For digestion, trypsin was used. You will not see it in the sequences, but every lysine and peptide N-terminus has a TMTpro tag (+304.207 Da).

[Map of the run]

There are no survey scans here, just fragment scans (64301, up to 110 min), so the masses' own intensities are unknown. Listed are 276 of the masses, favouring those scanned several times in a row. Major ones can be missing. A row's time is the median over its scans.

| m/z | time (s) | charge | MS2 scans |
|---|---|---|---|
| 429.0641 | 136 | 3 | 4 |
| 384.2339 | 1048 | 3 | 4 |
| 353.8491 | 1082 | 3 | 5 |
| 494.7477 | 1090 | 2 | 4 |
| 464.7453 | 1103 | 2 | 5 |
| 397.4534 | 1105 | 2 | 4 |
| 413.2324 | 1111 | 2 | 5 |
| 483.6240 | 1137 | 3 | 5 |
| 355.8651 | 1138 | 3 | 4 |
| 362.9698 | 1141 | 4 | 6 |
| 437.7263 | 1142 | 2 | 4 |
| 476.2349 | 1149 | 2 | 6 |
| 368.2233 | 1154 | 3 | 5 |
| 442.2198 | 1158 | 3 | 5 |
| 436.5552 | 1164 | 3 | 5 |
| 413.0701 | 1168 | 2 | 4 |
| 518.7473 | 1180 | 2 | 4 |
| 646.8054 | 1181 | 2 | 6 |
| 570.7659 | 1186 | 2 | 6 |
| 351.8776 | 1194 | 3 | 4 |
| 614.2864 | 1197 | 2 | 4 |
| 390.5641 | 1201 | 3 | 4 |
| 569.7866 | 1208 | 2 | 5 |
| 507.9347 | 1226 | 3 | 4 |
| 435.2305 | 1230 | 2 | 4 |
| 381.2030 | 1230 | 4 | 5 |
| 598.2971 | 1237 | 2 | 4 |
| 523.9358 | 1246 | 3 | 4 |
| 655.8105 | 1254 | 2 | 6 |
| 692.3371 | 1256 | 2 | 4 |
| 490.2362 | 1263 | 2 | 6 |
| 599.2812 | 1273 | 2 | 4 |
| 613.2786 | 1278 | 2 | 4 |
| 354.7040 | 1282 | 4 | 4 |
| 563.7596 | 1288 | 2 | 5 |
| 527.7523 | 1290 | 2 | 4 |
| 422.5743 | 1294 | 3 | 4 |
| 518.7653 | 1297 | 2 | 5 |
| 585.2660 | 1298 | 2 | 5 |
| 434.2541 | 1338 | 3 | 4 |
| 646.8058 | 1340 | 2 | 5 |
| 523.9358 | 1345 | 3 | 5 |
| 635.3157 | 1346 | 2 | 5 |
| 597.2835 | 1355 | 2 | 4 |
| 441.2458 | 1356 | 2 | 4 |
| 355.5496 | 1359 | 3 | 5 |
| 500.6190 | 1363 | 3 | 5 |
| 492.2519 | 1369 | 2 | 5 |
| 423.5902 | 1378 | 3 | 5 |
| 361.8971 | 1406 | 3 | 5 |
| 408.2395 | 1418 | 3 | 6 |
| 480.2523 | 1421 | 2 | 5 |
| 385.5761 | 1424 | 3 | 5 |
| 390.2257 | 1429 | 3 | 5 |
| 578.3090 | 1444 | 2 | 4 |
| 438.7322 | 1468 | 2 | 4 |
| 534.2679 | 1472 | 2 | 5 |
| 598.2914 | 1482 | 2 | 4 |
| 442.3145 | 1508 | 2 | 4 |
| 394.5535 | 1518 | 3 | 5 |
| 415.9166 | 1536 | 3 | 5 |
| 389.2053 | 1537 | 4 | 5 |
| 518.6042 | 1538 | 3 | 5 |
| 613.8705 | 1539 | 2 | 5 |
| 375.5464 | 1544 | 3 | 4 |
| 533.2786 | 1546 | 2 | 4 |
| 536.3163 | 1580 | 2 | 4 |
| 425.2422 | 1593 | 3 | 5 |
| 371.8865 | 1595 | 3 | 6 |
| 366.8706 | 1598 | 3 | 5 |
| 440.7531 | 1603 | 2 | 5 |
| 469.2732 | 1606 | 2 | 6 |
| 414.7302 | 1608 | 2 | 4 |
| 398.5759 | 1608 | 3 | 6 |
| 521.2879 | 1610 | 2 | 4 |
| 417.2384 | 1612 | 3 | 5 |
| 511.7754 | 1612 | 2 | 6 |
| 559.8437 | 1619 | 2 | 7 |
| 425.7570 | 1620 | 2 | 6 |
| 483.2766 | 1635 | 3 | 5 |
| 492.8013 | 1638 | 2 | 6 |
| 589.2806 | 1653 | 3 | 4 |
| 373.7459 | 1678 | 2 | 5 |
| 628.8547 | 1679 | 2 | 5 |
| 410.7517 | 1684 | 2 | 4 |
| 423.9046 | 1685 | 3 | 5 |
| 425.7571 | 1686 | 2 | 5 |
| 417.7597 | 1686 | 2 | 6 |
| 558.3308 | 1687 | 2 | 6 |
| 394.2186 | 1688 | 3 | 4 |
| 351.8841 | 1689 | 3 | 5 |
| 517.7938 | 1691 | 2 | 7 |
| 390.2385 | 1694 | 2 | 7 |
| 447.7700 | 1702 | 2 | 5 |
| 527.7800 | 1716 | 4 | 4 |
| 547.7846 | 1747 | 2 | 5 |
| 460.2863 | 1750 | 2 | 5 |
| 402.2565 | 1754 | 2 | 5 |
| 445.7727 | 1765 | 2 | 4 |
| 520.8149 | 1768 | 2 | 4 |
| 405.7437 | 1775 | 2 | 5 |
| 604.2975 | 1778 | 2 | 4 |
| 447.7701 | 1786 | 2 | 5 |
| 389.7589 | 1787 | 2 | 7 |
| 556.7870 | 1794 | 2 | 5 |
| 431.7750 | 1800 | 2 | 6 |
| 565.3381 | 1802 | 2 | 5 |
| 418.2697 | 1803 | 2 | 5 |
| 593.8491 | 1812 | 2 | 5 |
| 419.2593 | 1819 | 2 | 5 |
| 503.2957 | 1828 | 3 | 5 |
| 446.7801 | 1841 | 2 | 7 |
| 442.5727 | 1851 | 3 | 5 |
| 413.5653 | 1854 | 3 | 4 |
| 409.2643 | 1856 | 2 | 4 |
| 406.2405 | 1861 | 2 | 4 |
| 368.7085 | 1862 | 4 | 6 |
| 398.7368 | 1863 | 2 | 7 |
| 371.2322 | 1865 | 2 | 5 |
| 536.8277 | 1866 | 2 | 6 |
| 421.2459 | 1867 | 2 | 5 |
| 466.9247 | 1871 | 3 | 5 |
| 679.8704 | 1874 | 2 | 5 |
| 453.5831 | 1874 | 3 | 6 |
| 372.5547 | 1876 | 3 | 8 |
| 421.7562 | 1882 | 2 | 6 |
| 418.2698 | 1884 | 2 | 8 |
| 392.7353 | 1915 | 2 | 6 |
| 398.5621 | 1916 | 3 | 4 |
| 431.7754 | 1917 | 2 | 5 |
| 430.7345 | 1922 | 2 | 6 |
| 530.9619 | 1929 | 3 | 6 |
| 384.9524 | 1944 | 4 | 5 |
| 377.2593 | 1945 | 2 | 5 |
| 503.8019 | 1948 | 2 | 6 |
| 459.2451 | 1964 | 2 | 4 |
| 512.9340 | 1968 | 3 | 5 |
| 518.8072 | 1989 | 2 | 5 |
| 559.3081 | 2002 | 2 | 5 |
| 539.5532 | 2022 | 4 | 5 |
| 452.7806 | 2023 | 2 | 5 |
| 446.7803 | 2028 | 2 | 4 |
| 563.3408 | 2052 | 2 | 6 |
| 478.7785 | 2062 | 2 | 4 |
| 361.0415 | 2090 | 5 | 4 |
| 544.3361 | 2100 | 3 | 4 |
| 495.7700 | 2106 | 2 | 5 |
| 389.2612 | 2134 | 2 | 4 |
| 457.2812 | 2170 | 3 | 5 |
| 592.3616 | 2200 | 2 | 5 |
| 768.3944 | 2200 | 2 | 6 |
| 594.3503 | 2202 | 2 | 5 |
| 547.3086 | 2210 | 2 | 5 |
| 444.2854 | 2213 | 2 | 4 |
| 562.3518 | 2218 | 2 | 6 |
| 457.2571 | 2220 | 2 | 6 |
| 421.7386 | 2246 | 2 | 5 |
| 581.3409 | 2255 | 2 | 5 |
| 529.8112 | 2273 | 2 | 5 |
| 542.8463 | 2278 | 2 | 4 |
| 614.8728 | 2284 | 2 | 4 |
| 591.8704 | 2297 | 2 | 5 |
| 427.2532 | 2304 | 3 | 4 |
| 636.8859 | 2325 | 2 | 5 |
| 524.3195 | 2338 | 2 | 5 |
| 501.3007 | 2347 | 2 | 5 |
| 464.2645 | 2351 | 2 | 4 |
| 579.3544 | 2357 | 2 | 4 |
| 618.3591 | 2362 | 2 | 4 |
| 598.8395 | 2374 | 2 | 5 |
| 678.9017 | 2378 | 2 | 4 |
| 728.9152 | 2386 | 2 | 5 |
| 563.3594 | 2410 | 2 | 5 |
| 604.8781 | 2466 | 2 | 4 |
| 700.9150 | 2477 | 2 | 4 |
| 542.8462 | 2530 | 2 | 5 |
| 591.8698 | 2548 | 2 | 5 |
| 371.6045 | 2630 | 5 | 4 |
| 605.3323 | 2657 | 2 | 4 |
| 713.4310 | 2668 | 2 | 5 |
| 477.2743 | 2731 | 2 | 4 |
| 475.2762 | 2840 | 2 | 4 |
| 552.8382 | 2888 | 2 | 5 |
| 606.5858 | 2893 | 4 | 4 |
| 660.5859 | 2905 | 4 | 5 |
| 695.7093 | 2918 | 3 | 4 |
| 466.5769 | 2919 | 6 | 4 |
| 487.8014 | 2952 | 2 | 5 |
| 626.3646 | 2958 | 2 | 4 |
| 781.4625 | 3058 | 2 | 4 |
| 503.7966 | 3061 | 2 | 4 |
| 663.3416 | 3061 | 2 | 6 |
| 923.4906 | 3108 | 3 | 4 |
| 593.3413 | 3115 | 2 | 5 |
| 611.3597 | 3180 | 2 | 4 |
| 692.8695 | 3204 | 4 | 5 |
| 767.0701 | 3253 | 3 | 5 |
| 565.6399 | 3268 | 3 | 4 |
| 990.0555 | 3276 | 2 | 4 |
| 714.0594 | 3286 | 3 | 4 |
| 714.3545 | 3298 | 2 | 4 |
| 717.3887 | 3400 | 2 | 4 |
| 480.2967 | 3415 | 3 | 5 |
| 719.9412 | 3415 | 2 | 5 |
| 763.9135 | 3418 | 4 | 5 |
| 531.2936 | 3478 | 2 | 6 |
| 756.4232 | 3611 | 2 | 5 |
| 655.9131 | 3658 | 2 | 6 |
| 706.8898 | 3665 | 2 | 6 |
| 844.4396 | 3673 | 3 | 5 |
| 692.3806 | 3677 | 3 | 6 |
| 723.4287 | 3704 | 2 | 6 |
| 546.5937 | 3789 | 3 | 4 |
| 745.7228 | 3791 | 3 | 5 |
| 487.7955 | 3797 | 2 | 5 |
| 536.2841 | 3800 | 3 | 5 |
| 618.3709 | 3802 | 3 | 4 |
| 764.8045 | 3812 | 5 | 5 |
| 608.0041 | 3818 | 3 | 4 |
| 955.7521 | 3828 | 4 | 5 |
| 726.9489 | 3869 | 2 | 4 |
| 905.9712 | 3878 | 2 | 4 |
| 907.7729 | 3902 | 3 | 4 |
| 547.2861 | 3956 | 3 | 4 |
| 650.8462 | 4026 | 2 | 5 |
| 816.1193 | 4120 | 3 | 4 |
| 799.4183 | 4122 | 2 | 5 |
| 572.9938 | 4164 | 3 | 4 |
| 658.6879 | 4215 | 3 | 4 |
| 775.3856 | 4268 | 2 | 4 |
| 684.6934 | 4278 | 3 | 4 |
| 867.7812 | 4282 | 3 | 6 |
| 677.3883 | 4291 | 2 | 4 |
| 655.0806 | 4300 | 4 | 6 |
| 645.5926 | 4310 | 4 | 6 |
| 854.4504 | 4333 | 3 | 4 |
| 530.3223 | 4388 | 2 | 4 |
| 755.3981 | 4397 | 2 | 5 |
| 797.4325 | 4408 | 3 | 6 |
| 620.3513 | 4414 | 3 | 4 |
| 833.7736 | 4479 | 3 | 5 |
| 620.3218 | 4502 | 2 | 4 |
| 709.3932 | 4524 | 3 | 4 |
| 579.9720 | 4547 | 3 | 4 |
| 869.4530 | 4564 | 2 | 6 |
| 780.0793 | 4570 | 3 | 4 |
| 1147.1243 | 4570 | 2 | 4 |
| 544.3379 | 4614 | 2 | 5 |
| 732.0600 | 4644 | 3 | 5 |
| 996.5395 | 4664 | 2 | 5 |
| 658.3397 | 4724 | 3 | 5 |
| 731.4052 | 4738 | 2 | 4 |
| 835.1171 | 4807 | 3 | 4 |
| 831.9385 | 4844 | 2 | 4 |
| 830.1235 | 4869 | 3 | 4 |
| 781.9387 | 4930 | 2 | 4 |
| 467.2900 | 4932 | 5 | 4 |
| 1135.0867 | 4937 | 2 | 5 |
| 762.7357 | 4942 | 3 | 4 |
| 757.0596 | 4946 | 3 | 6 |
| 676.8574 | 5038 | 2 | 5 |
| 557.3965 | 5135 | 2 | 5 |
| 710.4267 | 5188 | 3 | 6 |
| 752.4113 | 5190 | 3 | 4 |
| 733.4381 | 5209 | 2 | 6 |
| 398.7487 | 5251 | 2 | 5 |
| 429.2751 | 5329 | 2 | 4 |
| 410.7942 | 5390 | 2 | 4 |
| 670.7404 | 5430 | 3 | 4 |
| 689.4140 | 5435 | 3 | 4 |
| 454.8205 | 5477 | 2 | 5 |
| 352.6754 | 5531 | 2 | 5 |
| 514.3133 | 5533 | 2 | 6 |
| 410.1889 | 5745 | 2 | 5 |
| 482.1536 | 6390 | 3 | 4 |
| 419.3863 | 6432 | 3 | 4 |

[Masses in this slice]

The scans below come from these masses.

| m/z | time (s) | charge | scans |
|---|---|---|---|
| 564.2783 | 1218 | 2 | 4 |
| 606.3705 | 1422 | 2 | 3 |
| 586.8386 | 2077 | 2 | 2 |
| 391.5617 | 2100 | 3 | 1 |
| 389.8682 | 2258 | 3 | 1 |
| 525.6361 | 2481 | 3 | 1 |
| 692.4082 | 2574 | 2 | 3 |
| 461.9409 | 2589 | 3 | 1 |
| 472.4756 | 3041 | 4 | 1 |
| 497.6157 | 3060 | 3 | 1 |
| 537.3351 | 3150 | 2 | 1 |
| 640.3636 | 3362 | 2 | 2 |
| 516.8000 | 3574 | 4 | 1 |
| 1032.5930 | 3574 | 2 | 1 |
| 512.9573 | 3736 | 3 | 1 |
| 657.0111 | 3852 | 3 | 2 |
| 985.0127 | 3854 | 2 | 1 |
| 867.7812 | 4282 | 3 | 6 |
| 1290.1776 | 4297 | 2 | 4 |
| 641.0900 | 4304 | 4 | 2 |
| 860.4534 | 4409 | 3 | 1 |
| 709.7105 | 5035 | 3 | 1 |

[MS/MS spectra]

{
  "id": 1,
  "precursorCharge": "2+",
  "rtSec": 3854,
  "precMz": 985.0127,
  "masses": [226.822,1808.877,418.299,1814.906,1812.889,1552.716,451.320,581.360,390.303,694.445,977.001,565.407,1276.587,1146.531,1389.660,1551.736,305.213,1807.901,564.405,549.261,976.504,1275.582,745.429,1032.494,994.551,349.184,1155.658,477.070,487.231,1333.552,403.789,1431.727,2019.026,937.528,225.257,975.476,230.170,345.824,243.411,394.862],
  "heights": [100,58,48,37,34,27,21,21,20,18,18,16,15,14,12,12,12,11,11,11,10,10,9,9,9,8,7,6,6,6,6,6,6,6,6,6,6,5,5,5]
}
Interpreted peaks: {"349.184": "y3 +SSR", "549.261": "y5 +AE", "975.476": "y9", "1032.494": "y10 +G", "1146.531": "y11 +N", "1275.582": "y12 +E", "1551.736": "y14 +YI", "418.299": "b1 +I", "581.360": "b2 +Y", "694.445": "b3 +I", "937.528": "b5 +EN", "994.551": "b6 +G", "390.303": "a1", "976.504": "precursor-17^2", "305.213": "intact tag", "977.001": "precursor-17^2 13C", "1276.587": "y12 13C"}
Top candidate: IYIENGPSIEAESSR 99%

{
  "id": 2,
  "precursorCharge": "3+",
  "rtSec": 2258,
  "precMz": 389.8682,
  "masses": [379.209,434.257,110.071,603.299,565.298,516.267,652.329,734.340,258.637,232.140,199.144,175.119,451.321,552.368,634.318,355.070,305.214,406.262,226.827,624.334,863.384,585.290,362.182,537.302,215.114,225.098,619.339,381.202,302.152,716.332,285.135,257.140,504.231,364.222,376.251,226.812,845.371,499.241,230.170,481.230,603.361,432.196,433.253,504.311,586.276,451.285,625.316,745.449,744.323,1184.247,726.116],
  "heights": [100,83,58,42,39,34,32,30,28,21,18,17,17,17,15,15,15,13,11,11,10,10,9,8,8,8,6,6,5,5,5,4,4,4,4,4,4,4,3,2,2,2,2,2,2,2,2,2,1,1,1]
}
Interpreted peaks: {"175.119": "y1 +R", "232.140": "y2 +G", "379.209": "y3 +F", "516.267": "y4 +H", "258.637": "y4^2", "603.299": "y5 +S", "302.152": "y5^2", "734.340": "y6 +M", "434.257": "b1 +E", "565.298": "b2 +M", "652.329": "b3 +S", "215.114": "y2-17", "362.182": "y3-17", "499.241": "y4-17", "585.290": "y5-18", "586.276": "y5-17", "716.332": "y6-18", "634.318": "b3-18", "406.262": "a1", "537.302": "a2", "624.334": "a3", "225.098": "int. SH", "257.140": "int. HF-28", "285.135": "int. HF", "110.071": "H immonium", "305.214": "intact tag"}
Top candidate: EMSHFGR 99%

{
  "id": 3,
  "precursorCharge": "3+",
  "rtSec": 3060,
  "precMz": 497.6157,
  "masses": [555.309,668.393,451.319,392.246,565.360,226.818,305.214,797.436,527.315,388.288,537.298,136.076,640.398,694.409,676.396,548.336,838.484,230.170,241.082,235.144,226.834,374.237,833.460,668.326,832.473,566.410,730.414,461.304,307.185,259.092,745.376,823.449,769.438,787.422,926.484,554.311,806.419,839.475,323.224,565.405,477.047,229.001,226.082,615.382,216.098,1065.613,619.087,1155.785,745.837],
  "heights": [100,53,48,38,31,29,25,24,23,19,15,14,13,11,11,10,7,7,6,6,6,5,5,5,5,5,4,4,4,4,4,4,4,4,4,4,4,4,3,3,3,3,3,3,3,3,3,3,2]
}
Interpreted peaks: {"451.319": "y1 +K", "565.360": "y2 +N", "694.409": "y3 +E", "823.449": "y4 +E", "392.246": "b1 +S", "555.309": "b2 +Y", "668.393": "b3 +L", "797.436": "b4 +E", "926.484": "b5 +E", "548.336": "y2-17", "676.396": "y3-18", "806.419": "y4-17", "537.298": "b2-18", "527.315": "a2", "640.398": "a3", "769.438": "a4", "241.082": "int. EE-18", "259.092": "int. EE", "136.076": "Y immonium", "305.214": "intact tag"}
Top candidate: SYLEENK 99%

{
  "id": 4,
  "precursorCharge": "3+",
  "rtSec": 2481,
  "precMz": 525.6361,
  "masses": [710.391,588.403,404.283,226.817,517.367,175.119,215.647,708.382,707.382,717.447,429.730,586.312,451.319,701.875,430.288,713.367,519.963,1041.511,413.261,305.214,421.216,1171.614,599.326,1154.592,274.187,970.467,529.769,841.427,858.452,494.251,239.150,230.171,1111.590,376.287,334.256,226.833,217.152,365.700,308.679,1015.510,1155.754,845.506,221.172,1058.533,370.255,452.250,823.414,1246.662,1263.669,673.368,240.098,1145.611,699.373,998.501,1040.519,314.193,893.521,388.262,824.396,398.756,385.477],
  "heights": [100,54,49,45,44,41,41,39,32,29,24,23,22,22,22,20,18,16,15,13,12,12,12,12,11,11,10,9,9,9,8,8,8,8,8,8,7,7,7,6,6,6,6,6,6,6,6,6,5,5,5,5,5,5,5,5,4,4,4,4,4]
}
Interpreted peaks: {"175.119": "y1 +R", "430.288": "y3 +VR", "215.647": "y3^2", "308.679": "y5^2 +AD", "365.700": "y6^2 +N", "858.452": "y7 +Q", "429.730": "y7^2", "494.251": "y8^2 +E", "1058.533": "y9 +A", "529.769": "y9^2", "1171.614": "y10 +L", "586.312": "y10^2", "404.283": "b1 +V", "517.367": "b2 +L", "588.403": "b3 +A", "717.447": "b4 +E", "845.506": "b5 +Q", "1145.611": "b8 +NAD", "314.193": "y2-17", "413.261": "y3-17", "599.326": "y5-17", "713.367": "y6-17", "841.427": "y7-17", "421.216": "y7-17^2", "970.467": "y8-17", "1040.519": "y9-18", "1041.511": "y9-17", "1154.592": "y10-17", "376.287": "a1", "519.963": "precursor-17^3", "305.214": "intact tag"}
Top candidate: VLAEQNADVRR 99%

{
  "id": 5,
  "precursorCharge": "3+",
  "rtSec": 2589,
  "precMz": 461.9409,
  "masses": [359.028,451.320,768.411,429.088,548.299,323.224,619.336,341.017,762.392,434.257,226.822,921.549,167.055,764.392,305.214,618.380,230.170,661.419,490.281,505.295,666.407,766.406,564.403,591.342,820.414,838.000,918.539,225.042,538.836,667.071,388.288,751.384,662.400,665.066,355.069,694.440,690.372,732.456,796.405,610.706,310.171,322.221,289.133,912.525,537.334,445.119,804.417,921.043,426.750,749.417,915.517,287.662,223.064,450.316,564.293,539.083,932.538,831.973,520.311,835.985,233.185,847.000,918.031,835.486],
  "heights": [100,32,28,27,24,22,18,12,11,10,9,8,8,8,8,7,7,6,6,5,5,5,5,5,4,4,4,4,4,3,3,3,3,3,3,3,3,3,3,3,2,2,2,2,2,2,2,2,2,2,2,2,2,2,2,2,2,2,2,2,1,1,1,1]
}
Interpreted peaks: {"451.320": "y1 +K", "564.403": "y2 +I", "434.257": "b1 +E", "548.299": "b2 +N", "619.336": "b3 +A", "820.414": "b5 +SN", "661.419": "y3-17", "591.342": "a3", "305.214": "intact tag"}
Top candidate: ENASNIK 70%

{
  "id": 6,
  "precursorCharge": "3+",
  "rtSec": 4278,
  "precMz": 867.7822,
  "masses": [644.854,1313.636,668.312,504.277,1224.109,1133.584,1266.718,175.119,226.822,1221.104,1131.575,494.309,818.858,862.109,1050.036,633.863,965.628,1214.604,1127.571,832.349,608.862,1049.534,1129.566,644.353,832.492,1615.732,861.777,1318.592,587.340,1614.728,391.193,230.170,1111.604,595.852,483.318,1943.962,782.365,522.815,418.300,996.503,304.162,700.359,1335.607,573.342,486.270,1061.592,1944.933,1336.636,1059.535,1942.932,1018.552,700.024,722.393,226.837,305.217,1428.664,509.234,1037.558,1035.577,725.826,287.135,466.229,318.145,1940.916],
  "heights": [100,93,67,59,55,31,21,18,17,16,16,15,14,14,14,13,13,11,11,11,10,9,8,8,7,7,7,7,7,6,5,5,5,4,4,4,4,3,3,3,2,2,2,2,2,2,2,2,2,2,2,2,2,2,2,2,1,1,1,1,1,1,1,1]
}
Interpreted peaks: {"175.119": "y1 +R", "304.162": "y2 +E", "391.193": "y3 +S", "504.277": "y4 +L", "782.365": "y6 +YD", "996.503": "y8 +TL", "1313.636": "y11 +PGY", "1428.664": "y12 +D", "818.858": "y14^2 +GE(na)", "418.300": "b1 +L", "965.628": "b3 +KD", "483.318": "b3^2", "587.340": "b5^2 +GE(na)", "644.854": "b6^2 +D", "1049.534": "b13^2", "287.135": "y2-17", "486.270": "y4-18", "861.777": "precursor-18^3", "862.109": "precursor-17^3", "318.145": "int. PGY", "305.217": "intact tag", "1050.036": "b13^2 13C"}
Top candidate: LKDGEDPGYTLYDLSER with a sodium ion in place of a proton (+21.982 Da); the site is not settled 90%

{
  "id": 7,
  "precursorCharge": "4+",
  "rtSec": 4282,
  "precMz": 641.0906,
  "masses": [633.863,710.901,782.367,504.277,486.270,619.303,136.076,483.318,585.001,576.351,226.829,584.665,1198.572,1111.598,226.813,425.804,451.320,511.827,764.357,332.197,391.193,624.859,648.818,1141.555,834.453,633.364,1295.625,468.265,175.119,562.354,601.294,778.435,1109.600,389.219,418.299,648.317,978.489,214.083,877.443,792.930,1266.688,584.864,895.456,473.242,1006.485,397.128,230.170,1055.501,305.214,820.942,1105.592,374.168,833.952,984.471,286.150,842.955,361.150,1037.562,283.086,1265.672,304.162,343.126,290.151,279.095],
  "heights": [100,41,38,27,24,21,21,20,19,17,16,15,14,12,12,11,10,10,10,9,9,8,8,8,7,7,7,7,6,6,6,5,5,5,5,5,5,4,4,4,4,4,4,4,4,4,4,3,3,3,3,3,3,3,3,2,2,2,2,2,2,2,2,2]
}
Relative to scan 6, this peptide measures about 39.99 Da lighter. Recurring here: scan 6's b1, b3^2, y1, y2, y3, y4 and y6.
Interpreted peaks: {"175.119": "y1 +R", "304.162": "y2 +E", "391.193": "y3 +S", "504.277": "y4 +L", "619.303": "y5 +D", "782.367": "y6 +Y", "895.456": "y7 +L", "978.489": "y8 +T(-h2o)", "1141.555": "y9 +Y", "1198.572": "y10 +G", "1295.625": "y11 +P", "648.317": "y11^2", "418.299": "b1 +L", "425.804": "b2^2 +K", "483.318": "b3^2 +D", "511.827": "b4^2 +G", "576.351": "b5^2 +E", "633.863": "b6^2 +D", "710.901": "b8^2 +PG", "833.952": "b10^2 +YT(-h2o)", "286.150": "y2-18", "374.168": "y3-17", "486.270": "y4-18", "601.294": "y5-18", "764.357": "y6-18", "877.443": "y7-18", "624.859": "b6-18^2", "279.095": "int. YD", "136.076": "Y immonium", "305.214": "intact tag", "648.818": "y11^2 13C"}
Top candidate: LKDGEDPGYT(-h2o)LYDLSER 80%; or LKDGEDPGYTLYD(-h2o)LSER 5%
Same sequence; the site is what is uncertain.

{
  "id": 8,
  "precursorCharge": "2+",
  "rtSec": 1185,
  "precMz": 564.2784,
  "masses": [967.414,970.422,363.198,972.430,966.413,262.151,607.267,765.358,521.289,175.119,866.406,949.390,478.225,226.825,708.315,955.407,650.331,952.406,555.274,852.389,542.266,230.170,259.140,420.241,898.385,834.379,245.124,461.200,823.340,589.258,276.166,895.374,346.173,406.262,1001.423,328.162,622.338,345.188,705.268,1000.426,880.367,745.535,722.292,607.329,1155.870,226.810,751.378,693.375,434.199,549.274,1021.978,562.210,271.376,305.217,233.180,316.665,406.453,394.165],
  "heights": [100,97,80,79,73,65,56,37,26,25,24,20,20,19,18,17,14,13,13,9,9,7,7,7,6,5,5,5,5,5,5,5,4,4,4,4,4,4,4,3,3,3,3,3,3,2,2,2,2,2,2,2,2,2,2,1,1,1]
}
Interpreted peaks: {"175.119": "y1 +R", "276.166": "y2 +T", "363.198": "y3 +S", "478.225": "y4 +D", "607.267": "y5 +E", "722.292": "y6 +D", "406.262": "b1 +T", "521.289": "b2 +D", "650.331": "b3 +E", "765.358": "b4 +D", "852.389": "b5 +S", "259.140": "y2-17", "345.188": "y3-18", "346.173": "y3-17", "461.200": "y4-17", "589.258": "y5-18", "705.268": "y6-17", "834.379": "b5-18", "622.338": "a3", "555.274": "precursor-18^2"}
Top candidate: TDEDSTR 99%

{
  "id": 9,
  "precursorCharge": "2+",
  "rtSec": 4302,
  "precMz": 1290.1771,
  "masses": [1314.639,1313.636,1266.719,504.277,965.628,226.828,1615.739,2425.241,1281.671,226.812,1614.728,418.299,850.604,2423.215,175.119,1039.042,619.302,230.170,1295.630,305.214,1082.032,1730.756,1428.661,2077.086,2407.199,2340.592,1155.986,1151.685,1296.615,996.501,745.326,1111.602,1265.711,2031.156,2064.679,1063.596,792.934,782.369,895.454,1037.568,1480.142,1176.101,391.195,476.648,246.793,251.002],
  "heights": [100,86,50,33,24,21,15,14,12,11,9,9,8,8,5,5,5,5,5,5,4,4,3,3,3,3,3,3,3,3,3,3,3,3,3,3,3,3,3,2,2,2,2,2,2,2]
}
Compared with scan 6, this peptide measures about 21.99 Da lighter. Recurring here: that scan's b3, y1, y3, y4, y6, y8, y11 and y12.
Interpreted peaks: {"175.119": "y1 +R", "391.195": "y3 +SE", "504.277": "y4 +L", "619.302": "y5 +D", "782.369": "y6 +Y", "895.454": "y7 +L", "996.501": "y8 +T", "1313.636": "y11 +PGY", "1428.661": "y12 +D", "1614.728": "y14 +GE", "418.299": "b1 +L", "850.604": "b2 +K", "965.628": "b3 +D", "1151.685": "b5 +GE", "1266.719": "b6 +D", "1295.630": "y11-18", "1296.615": "y11-17", "1281.671": "precursor-17^2", "305.214": "intact tag", "1314.639": "y11 13C", "1615.739": "y14 13C"}
Top candidate: LKDGEDPGYTLYDLSER 99%

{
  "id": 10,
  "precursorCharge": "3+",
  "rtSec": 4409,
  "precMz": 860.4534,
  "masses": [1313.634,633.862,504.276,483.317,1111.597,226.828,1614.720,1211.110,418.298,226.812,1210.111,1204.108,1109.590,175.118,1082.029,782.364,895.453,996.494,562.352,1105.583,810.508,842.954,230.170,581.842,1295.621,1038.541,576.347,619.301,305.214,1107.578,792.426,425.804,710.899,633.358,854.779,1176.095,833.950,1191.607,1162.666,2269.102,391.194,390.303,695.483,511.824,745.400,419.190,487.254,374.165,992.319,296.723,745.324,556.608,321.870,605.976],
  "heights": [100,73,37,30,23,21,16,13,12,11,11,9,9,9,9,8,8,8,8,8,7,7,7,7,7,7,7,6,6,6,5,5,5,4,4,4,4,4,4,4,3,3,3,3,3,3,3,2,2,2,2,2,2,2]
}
Same neutral mass as scan 9, at another charge, but 2 min later. The peaks in common include scan 9's y3, y4, y5, y6, y7, y8, y11 and y14.
Interpreted peaks: {"175.118": "y1 +R", "391.194": "y3 +SE", "504.276": "y4 +L", "619.301": "y5 +D", "782.364": "y6 +Y", "895.453": "y7 +L", "996.494": "y8 +T", "1313.634": "y11 +PGY", "1614.720": "y14 +GED", "418.298": "b1 +L", "425.804": "b2^2 +K", "483.317": "b3^2 +D", "511.824": "b4^2 +G", "576.347": "b5^2 +E", "633.862": "b6^2 +D", "710.899": "b8^2 +PG", "792.426": "b9^2 +Y", "842.954": "b10^2 +T", "1038.541": "b13^2 +LYD", "374.165": "y3-17", "487.254": "y4-17", "1295.621": "y11-18", "833.950": "b10-18^2", "390.303": "a1", "854.779": "precursor-17^3", "419.190": "int. PGYT", "305.214": "intact tag"}
Top candidate: LKDGEDPGYTLYDLSER 99%

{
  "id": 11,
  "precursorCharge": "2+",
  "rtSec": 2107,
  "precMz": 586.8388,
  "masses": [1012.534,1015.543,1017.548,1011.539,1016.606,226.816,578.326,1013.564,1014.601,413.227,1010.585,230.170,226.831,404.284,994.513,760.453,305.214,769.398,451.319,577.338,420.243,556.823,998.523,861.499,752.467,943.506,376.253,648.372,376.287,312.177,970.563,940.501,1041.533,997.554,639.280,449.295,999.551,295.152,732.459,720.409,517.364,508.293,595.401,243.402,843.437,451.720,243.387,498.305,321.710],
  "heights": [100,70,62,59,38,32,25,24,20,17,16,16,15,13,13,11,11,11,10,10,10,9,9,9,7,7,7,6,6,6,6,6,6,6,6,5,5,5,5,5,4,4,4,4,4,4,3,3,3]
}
Interpreted peaks: {"312.177": "y2 +HR", "413.227": "y3 +T", "769.398": "y6 +LNE", "404.284": "b1 +V", "517.364": "b2 +L", "760.453": "b4 +NE", "861.499": "b5 +T", "295.152": "y2-17", "639.280": "y5-17", "376.287": "a1", "732.459": "a4", "578.326": "precursor-17^2", "305.214": "intact tag"}
Top candidate: VLNETHR 90%

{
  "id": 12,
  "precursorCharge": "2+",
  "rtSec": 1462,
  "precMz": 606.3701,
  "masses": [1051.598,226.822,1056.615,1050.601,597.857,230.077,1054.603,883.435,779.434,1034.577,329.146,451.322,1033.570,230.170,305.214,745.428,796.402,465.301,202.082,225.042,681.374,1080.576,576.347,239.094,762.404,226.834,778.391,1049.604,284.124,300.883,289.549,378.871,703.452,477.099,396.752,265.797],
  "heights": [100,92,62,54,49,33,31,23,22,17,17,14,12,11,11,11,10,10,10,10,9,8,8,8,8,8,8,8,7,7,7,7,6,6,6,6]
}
Interpreted peaks: -
Top candidate: unassigned

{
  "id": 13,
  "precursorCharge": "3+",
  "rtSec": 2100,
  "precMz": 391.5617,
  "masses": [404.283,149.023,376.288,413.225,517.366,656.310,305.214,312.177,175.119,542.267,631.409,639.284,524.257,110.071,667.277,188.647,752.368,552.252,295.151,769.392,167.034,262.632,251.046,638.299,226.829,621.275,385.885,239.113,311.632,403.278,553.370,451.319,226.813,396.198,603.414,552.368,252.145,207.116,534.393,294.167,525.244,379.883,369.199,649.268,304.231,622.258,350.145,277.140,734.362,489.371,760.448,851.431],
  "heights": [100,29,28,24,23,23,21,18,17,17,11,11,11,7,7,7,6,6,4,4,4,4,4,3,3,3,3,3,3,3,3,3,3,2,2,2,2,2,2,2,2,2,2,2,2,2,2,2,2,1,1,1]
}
Same neutral mass as scan 11, at another charge and at about the same time. The peaks in common include that scan's b1, b2, b4, y2, y3 and y6.
Interpreted peaks: {"175.119": "y1 +R", "312.177": "y2 +H", "413.225": "y3 +T", "207.116": "y3^2", "542.267": "y4 +E", "656.310": "y5 +N", "769.392": "y6 +L", "404.283": "b1 +V", "517.366": "b2 +L", "631.409": "b3 +N", "760.448": "b4 +E", "294.167": "y2-18", "295.151": "y2-17", "396.198": "y3-17", "524.257": "y4-18", "525.244": "y4-17", "262.632": "y4-18^2", "638.299": "y5-18", "639.284": "y5-17", "752.368": "y6-17", "376.288": "a1", "489.371": "a2", "603.414": "a3", "385.885": "precursor-17^3", "239.113": "int. TH", "110.071": "H immonium", "305.214": "intact tag"}
Top candidate: VLNETHR 99%

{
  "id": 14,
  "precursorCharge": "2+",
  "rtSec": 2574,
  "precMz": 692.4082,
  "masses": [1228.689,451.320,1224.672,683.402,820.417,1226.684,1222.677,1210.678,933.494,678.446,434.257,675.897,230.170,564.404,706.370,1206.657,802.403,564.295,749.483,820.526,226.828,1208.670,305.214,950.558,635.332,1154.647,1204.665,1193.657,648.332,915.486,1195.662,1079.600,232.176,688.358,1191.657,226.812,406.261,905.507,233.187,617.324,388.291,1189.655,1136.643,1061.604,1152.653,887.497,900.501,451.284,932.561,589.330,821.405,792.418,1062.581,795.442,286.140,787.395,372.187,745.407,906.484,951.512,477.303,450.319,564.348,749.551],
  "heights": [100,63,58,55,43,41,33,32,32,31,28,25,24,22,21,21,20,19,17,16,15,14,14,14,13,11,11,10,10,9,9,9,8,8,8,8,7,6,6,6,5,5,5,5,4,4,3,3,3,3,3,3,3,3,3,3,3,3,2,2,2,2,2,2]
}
Interpreted peaks: {"451.320": "y1 +K", "564.404": "y2 +I", "678.446": "y3 +N", "749.483": "y4 +A", "950.558": "y6 +NS", "434.257": "b1 +E", "635.332": "b3 +NS", "706.370": "b4 +A", "820.417": "b5 +N", "933.494": "b6 +I", "617.324": "b3-18", "688.358": "b4-18", "802.403": "b5-18", "915.486": "b6-18", "406.261": "a1", "792.418": "a5", "683.402": "precursor-18^2", "305.214": "intact tag"}
Top candidate: ENSANIK 25%

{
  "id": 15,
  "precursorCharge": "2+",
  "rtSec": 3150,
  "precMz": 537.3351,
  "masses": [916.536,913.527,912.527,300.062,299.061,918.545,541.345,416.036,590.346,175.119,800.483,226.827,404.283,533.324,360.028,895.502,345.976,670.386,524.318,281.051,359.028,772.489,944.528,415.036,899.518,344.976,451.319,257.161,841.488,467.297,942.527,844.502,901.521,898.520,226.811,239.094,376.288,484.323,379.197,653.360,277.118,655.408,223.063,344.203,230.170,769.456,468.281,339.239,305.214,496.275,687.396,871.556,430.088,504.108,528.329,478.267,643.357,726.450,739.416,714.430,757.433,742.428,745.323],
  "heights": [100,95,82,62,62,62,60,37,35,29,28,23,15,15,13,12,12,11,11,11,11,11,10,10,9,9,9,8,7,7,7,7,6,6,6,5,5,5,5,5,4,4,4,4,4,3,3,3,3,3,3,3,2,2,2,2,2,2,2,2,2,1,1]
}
Interpreted peaks: {"175.119": "y1 +R", "484.323": "y4 +PLV", "541.345": "y5 +G", "670.386": "y6 +E", "404.283": "b1 +V", "533.324": "b2 +E", "590.346": "b3 +G", "687.396": "b4 +P", "800.483": "b5 +L", "257.161": "y2-17", "467.297": "y4-17", "524.318": "y5-17", "653.360": "y6-17", "376.288": "a1", "772.489": "a5", "528.329": "precursor-18^2", "305.214": "intact tag"}
Top candidate: VEGPLVR 90%

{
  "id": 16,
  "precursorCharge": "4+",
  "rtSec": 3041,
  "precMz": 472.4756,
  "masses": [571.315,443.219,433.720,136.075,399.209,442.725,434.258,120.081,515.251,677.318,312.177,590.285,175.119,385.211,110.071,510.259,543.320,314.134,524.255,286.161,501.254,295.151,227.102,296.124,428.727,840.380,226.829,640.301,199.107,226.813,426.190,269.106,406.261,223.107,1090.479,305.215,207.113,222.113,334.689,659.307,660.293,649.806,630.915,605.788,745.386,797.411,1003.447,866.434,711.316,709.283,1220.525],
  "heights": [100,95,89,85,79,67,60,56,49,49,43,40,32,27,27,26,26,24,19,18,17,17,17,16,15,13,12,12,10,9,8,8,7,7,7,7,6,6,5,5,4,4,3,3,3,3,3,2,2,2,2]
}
Interpreted peaks: {"175.119": "y1 +R", "312.177": "y2 +H", "443.219": "y3 +M", "222.113": "y3^2", "590.285": "y4 +F", "677.318": "y5 +S", "840.380": "y6 +Y", "1003.447": "y7 +Y", "1090.479": "y8 +S", "434.258": "b1 +E", "571.315": "b2 +H", "286.161": "b2^2", "334.689": "b3^2 +P", "797.411": "b4 +E", "399.209": "b4^2", "442.725": "b5^2 +S", "524.255": "b6^2 +Y", "605.788": "b7^2 +Y", "295.151": "y2-17", "426.190": "y3-17", "659.307": "y5-18", "660.293": "y5-17", "866.434": "b5-18", "433.720": "b5-18^2", "515.251": "b6-18^2", "640.301": "b8-18^2", "406.261": "a1", "543.320": "a2", "199.107": "int. PE-28", "227.102": "int. PE", "269.106": "int. MH", "296.124": "int. PES-18", "314.134": "int. PES", "110.071": "H immonium", "120.081": "F immonium", "136.075": "Y immonium", "305.215": "intact tag"}
Top candidate: EHPESYYSFMHR 99%

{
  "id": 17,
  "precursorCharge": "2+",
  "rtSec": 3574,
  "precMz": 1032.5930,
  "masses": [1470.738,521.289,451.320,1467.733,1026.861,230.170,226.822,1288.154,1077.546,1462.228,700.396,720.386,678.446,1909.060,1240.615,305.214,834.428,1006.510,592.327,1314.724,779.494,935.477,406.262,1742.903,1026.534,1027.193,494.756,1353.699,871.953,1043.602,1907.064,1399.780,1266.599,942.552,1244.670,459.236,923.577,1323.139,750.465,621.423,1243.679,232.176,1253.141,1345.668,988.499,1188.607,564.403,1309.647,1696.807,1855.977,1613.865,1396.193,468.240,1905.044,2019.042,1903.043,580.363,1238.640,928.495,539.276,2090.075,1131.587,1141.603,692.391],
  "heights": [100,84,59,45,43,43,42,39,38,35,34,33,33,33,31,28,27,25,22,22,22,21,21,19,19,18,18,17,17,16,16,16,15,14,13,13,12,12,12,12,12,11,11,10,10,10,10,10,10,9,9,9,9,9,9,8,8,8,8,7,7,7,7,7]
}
Interpreted peaks: {"451.320": "y1 +K", "580.363": "y2 +E", "750.465": "y4 +AV", "1141.603": "y7 +FED", "923.577": "b3 +AKD", "1314.724": "b6 +FED", "1613.865": "b9 +AVE", "305.214": "intact tag"}
Top candidate: AKDFEDAVEK 90%
Further peaks fit a co-eluting peptide: TDAQNTAAYIGNGDRAETYTGGLK (3+), giving b2 521.289, y2 564.403, b3 592.327, y3 621.423, y4 678.446, b4 720.386, y5 779.494, b5 834.428, b6 935.477, y6 942.552, b7 1006.510, y7 1043.602, b8 1077.546, b9 1240.615, y9 1243.679, b10 1353.699, y10 1399.780, b14 1696.807, y14 1742.903, y15 1855.977, y16 2019.042, y17 2090.075

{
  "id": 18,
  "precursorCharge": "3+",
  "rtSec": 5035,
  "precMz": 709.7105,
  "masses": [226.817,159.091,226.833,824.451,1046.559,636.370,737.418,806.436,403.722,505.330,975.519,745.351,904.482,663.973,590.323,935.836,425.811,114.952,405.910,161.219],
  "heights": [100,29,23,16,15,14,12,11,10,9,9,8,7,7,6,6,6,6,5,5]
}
Interpreted peaks: {"590.323": "y5", "904.482": "y8 +SNL", "975.519": "y9 +A", "1046.559": "y10 +A", "505.330": "b2 +SL", "636.370": "b3 +M", "737.418": "b4 +T", "824.451": "b5 +S", "806.436": "b5-18", "159.091": "W immonium"}
Top candidate: SLMTSWAAASNLNLTSR 99%

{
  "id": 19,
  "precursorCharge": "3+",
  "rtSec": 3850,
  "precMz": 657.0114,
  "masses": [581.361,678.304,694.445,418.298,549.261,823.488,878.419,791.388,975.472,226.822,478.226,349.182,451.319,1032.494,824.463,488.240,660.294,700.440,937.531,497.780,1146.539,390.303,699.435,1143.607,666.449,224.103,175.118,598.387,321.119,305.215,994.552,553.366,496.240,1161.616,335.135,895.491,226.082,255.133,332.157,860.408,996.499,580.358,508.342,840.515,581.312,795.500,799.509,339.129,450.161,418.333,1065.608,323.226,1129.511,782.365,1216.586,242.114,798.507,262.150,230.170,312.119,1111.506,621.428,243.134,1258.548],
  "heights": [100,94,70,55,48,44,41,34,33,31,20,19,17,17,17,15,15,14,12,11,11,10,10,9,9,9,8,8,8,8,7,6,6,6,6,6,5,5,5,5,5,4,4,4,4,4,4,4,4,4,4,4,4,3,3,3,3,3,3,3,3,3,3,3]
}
Same neutral mass as scan 1, in a different charge state and at about the same time. Shared peaks include scan 1's b3, b5, b6, y3, y5, y9, y10 and y11.
Interpreted peaks: {"175.118": "y1 +R", "262.150": "y2 +S", "349.182": "y3 +S", "478.226": "y4 +E", "549.261": "y5 +A", "678.304": "y6 +E", "791.388": "y7 +I", "878.419": "y8 +S", "975.472": "y9 +P", "488.240": "y9^2", "1032.494": "y10 +G", "1146.539": "y11 +N", "418.298": "b1 +I", "581.361": "b2 +Y", "694.445": "b3 +I", "823.488": "b4 +E", "937.531": "b5 +N", "994.552": "b6 +G", "332.157": "y3-17", "660.294": "y6-18", "860.408": "y8-18", "1129.511": "y11-17", "1258.548": "y12-17", "1161.616": "b8-17", "390.303": "a1", "553.366": "a2", "666.449": "a3", "224.103": "int. GPS-18", "242.114": "int. GPS", "243.134": "int. IE", "305.215": "intact tag"}
Top candidate: IYIENGPSIEAESSR 99%

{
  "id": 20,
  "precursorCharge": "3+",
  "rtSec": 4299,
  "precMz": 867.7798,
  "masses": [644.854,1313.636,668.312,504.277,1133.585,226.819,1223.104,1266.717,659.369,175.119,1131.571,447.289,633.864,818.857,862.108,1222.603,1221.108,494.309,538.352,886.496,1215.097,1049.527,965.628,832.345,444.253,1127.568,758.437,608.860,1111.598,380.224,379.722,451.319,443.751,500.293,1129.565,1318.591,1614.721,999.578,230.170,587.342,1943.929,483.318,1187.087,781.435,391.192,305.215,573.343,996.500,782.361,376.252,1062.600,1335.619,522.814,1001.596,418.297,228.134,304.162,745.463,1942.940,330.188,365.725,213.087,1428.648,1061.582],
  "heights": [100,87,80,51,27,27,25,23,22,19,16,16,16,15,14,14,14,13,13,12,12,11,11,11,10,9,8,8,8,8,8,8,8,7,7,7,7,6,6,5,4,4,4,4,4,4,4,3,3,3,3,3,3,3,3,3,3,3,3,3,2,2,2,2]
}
Same precursor as scan 6 and at about the same time. Recurring here: that scan's y2, y3, y4, y6, y8, y11, y12 and y14^2.
Interpreted peaks: {"175.119": "y1 +R", "304.162": "y2 +E", "391.192": "y3 +S", "504.277": "y4 +L", "782.361": "y6 +YD", "996.500": "y8 +TL", "1313.636": "y11 +PGY", "1428.648": "y12 +D", "818.857": "y14^2 +GE(na)", "418.297": "b1 +L", "965.628": "b3 +KD", "483.318": "b3^2", "587.342": "b5^2 +GE(na)", "644.854": "b6^2 +D", "1049.527": "b13^2", "862.108": "precursor-17^3", "305.215": "intact tag"}
Top candidate: LKDGEDPGYTLYDLSER and a sodium ion in place of a proton (+21.982 Da), position not fixed by the fragments 90%

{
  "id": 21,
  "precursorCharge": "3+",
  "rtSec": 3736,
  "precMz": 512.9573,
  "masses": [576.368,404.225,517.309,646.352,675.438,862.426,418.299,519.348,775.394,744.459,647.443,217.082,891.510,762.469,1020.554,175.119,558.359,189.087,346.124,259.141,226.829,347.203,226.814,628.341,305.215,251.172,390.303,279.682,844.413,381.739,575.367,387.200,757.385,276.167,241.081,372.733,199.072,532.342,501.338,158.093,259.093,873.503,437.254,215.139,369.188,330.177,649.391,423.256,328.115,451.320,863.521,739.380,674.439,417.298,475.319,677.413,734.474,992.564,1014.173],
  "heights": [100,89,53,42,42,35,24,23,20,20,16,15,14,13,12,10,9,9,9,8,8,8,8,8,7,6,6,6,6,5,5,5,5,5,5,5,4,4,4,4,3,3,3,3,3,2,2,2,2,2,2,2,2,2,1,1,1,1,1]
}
Interpreted peaks: {"175.119": "y1 +R", "276.167": "y2 +T", "347.203": "y3 +A", "404.225": "y4 +G", "517.309": "y5 +L", "646.352": "y6 +E", "775.394": "y7 +E", "862.426": "y8 +S", "418.299": "b1 +L", "519.348": "b2 +T", "576.368": "b3 +G", "675.438": "b4 +V", "762.469": "b5 +S", "891.510": "b6 +E", "1020.554": "b7 +E", "158.093": "y1-17", "259.141": "y2-17", "330.177": "y3-17", "387.200": "y4-17", "628.341": "y6-18", "757.385": "y7-18", "844.413": "y8-18", "501.338": "b2-18", "558.359": "b3-18", "744.459": "b5-18", "873.503": "b6-18", "390.303": "a1", "647.443": "a4", "734.474": "a5", "863.521": "a6", "992.564": "a7", "189.087": "int. SE-28", "199.072": "int. SE-18", "217.082": "int. SE", "241.081": "int. EE-18", "259.093": "int. EE", "328.115": "int. SEE-18", "346.124": "int. SEE", "305.215": "intact tag"}
Top candidate: LTGVSEELGATR 99%

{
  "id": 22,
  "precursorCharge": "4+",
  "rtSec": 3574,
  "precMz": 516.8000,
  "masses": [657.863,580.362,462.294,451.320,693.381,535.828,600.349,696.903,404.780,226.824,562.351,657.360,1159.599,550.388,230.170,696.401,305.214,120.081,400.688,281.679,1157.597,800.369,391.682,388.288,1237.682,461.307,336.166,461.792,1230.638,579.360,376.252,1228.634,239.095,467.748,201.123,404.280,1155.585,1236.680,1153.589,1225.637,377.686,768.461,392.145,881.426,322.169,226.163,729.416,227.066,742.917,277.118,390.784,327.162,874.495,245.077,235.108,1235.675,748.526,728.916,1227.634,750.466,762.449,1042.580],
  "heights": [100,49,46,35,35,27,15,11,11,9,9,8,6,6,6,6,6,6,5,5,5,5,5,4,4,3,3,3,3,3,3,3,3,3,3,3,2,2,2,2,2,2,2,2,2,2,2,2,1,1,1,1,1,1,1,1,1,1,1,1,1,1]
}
Same neutral mass as scan 17, in a different charge state and at about the same time. Recurring here: scan 17's y1, y2 and y4.
Interpreted peaks: {"451.320": "y1 +K", "226.163": "y1^2", "580.362": "y2 +E", "750.466": "y4 +AV", "376.252": "b1 +A", "404.780": "b2^2 +K", "462.294": "b3^2 +D", "535.828": "b4^2 +F", "600.349": "b5^2 +E", "657.863": "b6^2 +D", "693.381": "b7^2 +A", "742.917": "b8^2 +V", "562.351": "y2-18", "281.679": "y2-18^2", "227.066": "int. ED-18", "245.077": "int. ED", "277.118": "int. FE", "392.145": "int. DFE", "120.081": "F immonium", "305.214": "intact tag"}
Top candidate: AKDFEDAVEK 99%

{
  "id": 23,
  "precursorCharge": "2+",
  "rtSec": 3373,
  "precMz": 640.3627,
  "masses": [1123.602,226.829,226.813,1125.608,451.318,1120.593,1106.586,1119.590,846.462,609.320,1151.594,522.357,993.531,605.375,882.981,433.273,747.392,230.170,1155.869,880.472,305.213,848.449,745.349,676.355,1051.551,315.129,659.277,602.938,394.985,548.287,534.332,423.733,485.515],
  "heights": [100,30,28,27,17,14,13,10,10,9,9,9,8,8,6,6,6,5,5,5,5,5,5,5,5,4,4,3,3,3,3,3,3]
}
Interpreted peaks: -
Top candidate: unknown

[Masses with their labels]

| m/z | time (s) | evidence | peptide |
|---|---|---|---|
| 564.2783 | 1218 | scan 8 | TDEDSTR |
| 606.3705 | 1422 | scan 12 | no label |
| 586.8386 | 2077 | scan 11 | VLNETHR |
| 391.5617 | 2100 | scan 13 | VLNETHR |
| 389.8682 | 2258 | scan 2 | EMSHFGR |
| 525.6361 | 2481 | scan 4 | VLAEQNADVRR |
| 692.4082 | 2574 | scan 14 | ENSANIK (only a guess) |
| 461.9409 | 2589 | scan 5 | ENASNIK (uncertain) |
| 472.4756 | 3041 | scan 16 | EHPESYYSFMHR |
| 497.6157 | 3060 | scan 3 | SYLEENK |
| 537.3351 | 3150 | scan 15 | VEGPLVR |
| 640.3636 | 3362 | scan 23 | no label |
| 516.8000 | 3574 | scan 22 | AKDFEDAVEK |
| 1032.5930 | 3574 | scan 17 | AKDFEDAVEK |
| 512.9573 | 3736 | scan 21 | LTGVSEELGATR |
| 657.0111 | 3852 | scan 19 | IYIENGPSIEAESSR |
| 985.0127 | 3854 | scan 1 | IYIENGPSIEAESSR |
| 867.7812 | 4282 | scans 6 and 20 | LKDGEDPGYTLYDLSER, carrying a sodium ion in place of a proton (+21.982 Da) at an undetermined site |
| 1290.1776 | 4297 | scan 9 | LKDGEDPGYTLYDLSER |
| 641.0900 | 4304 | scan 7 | LKDGEDPGYT(-h2o)LYDLSER (site uncertain) |
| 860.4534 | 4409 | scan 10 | LKDGEDPGYTLYDLSER |
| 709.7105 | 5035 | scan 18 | SLMTSWAAASNLNLTSR |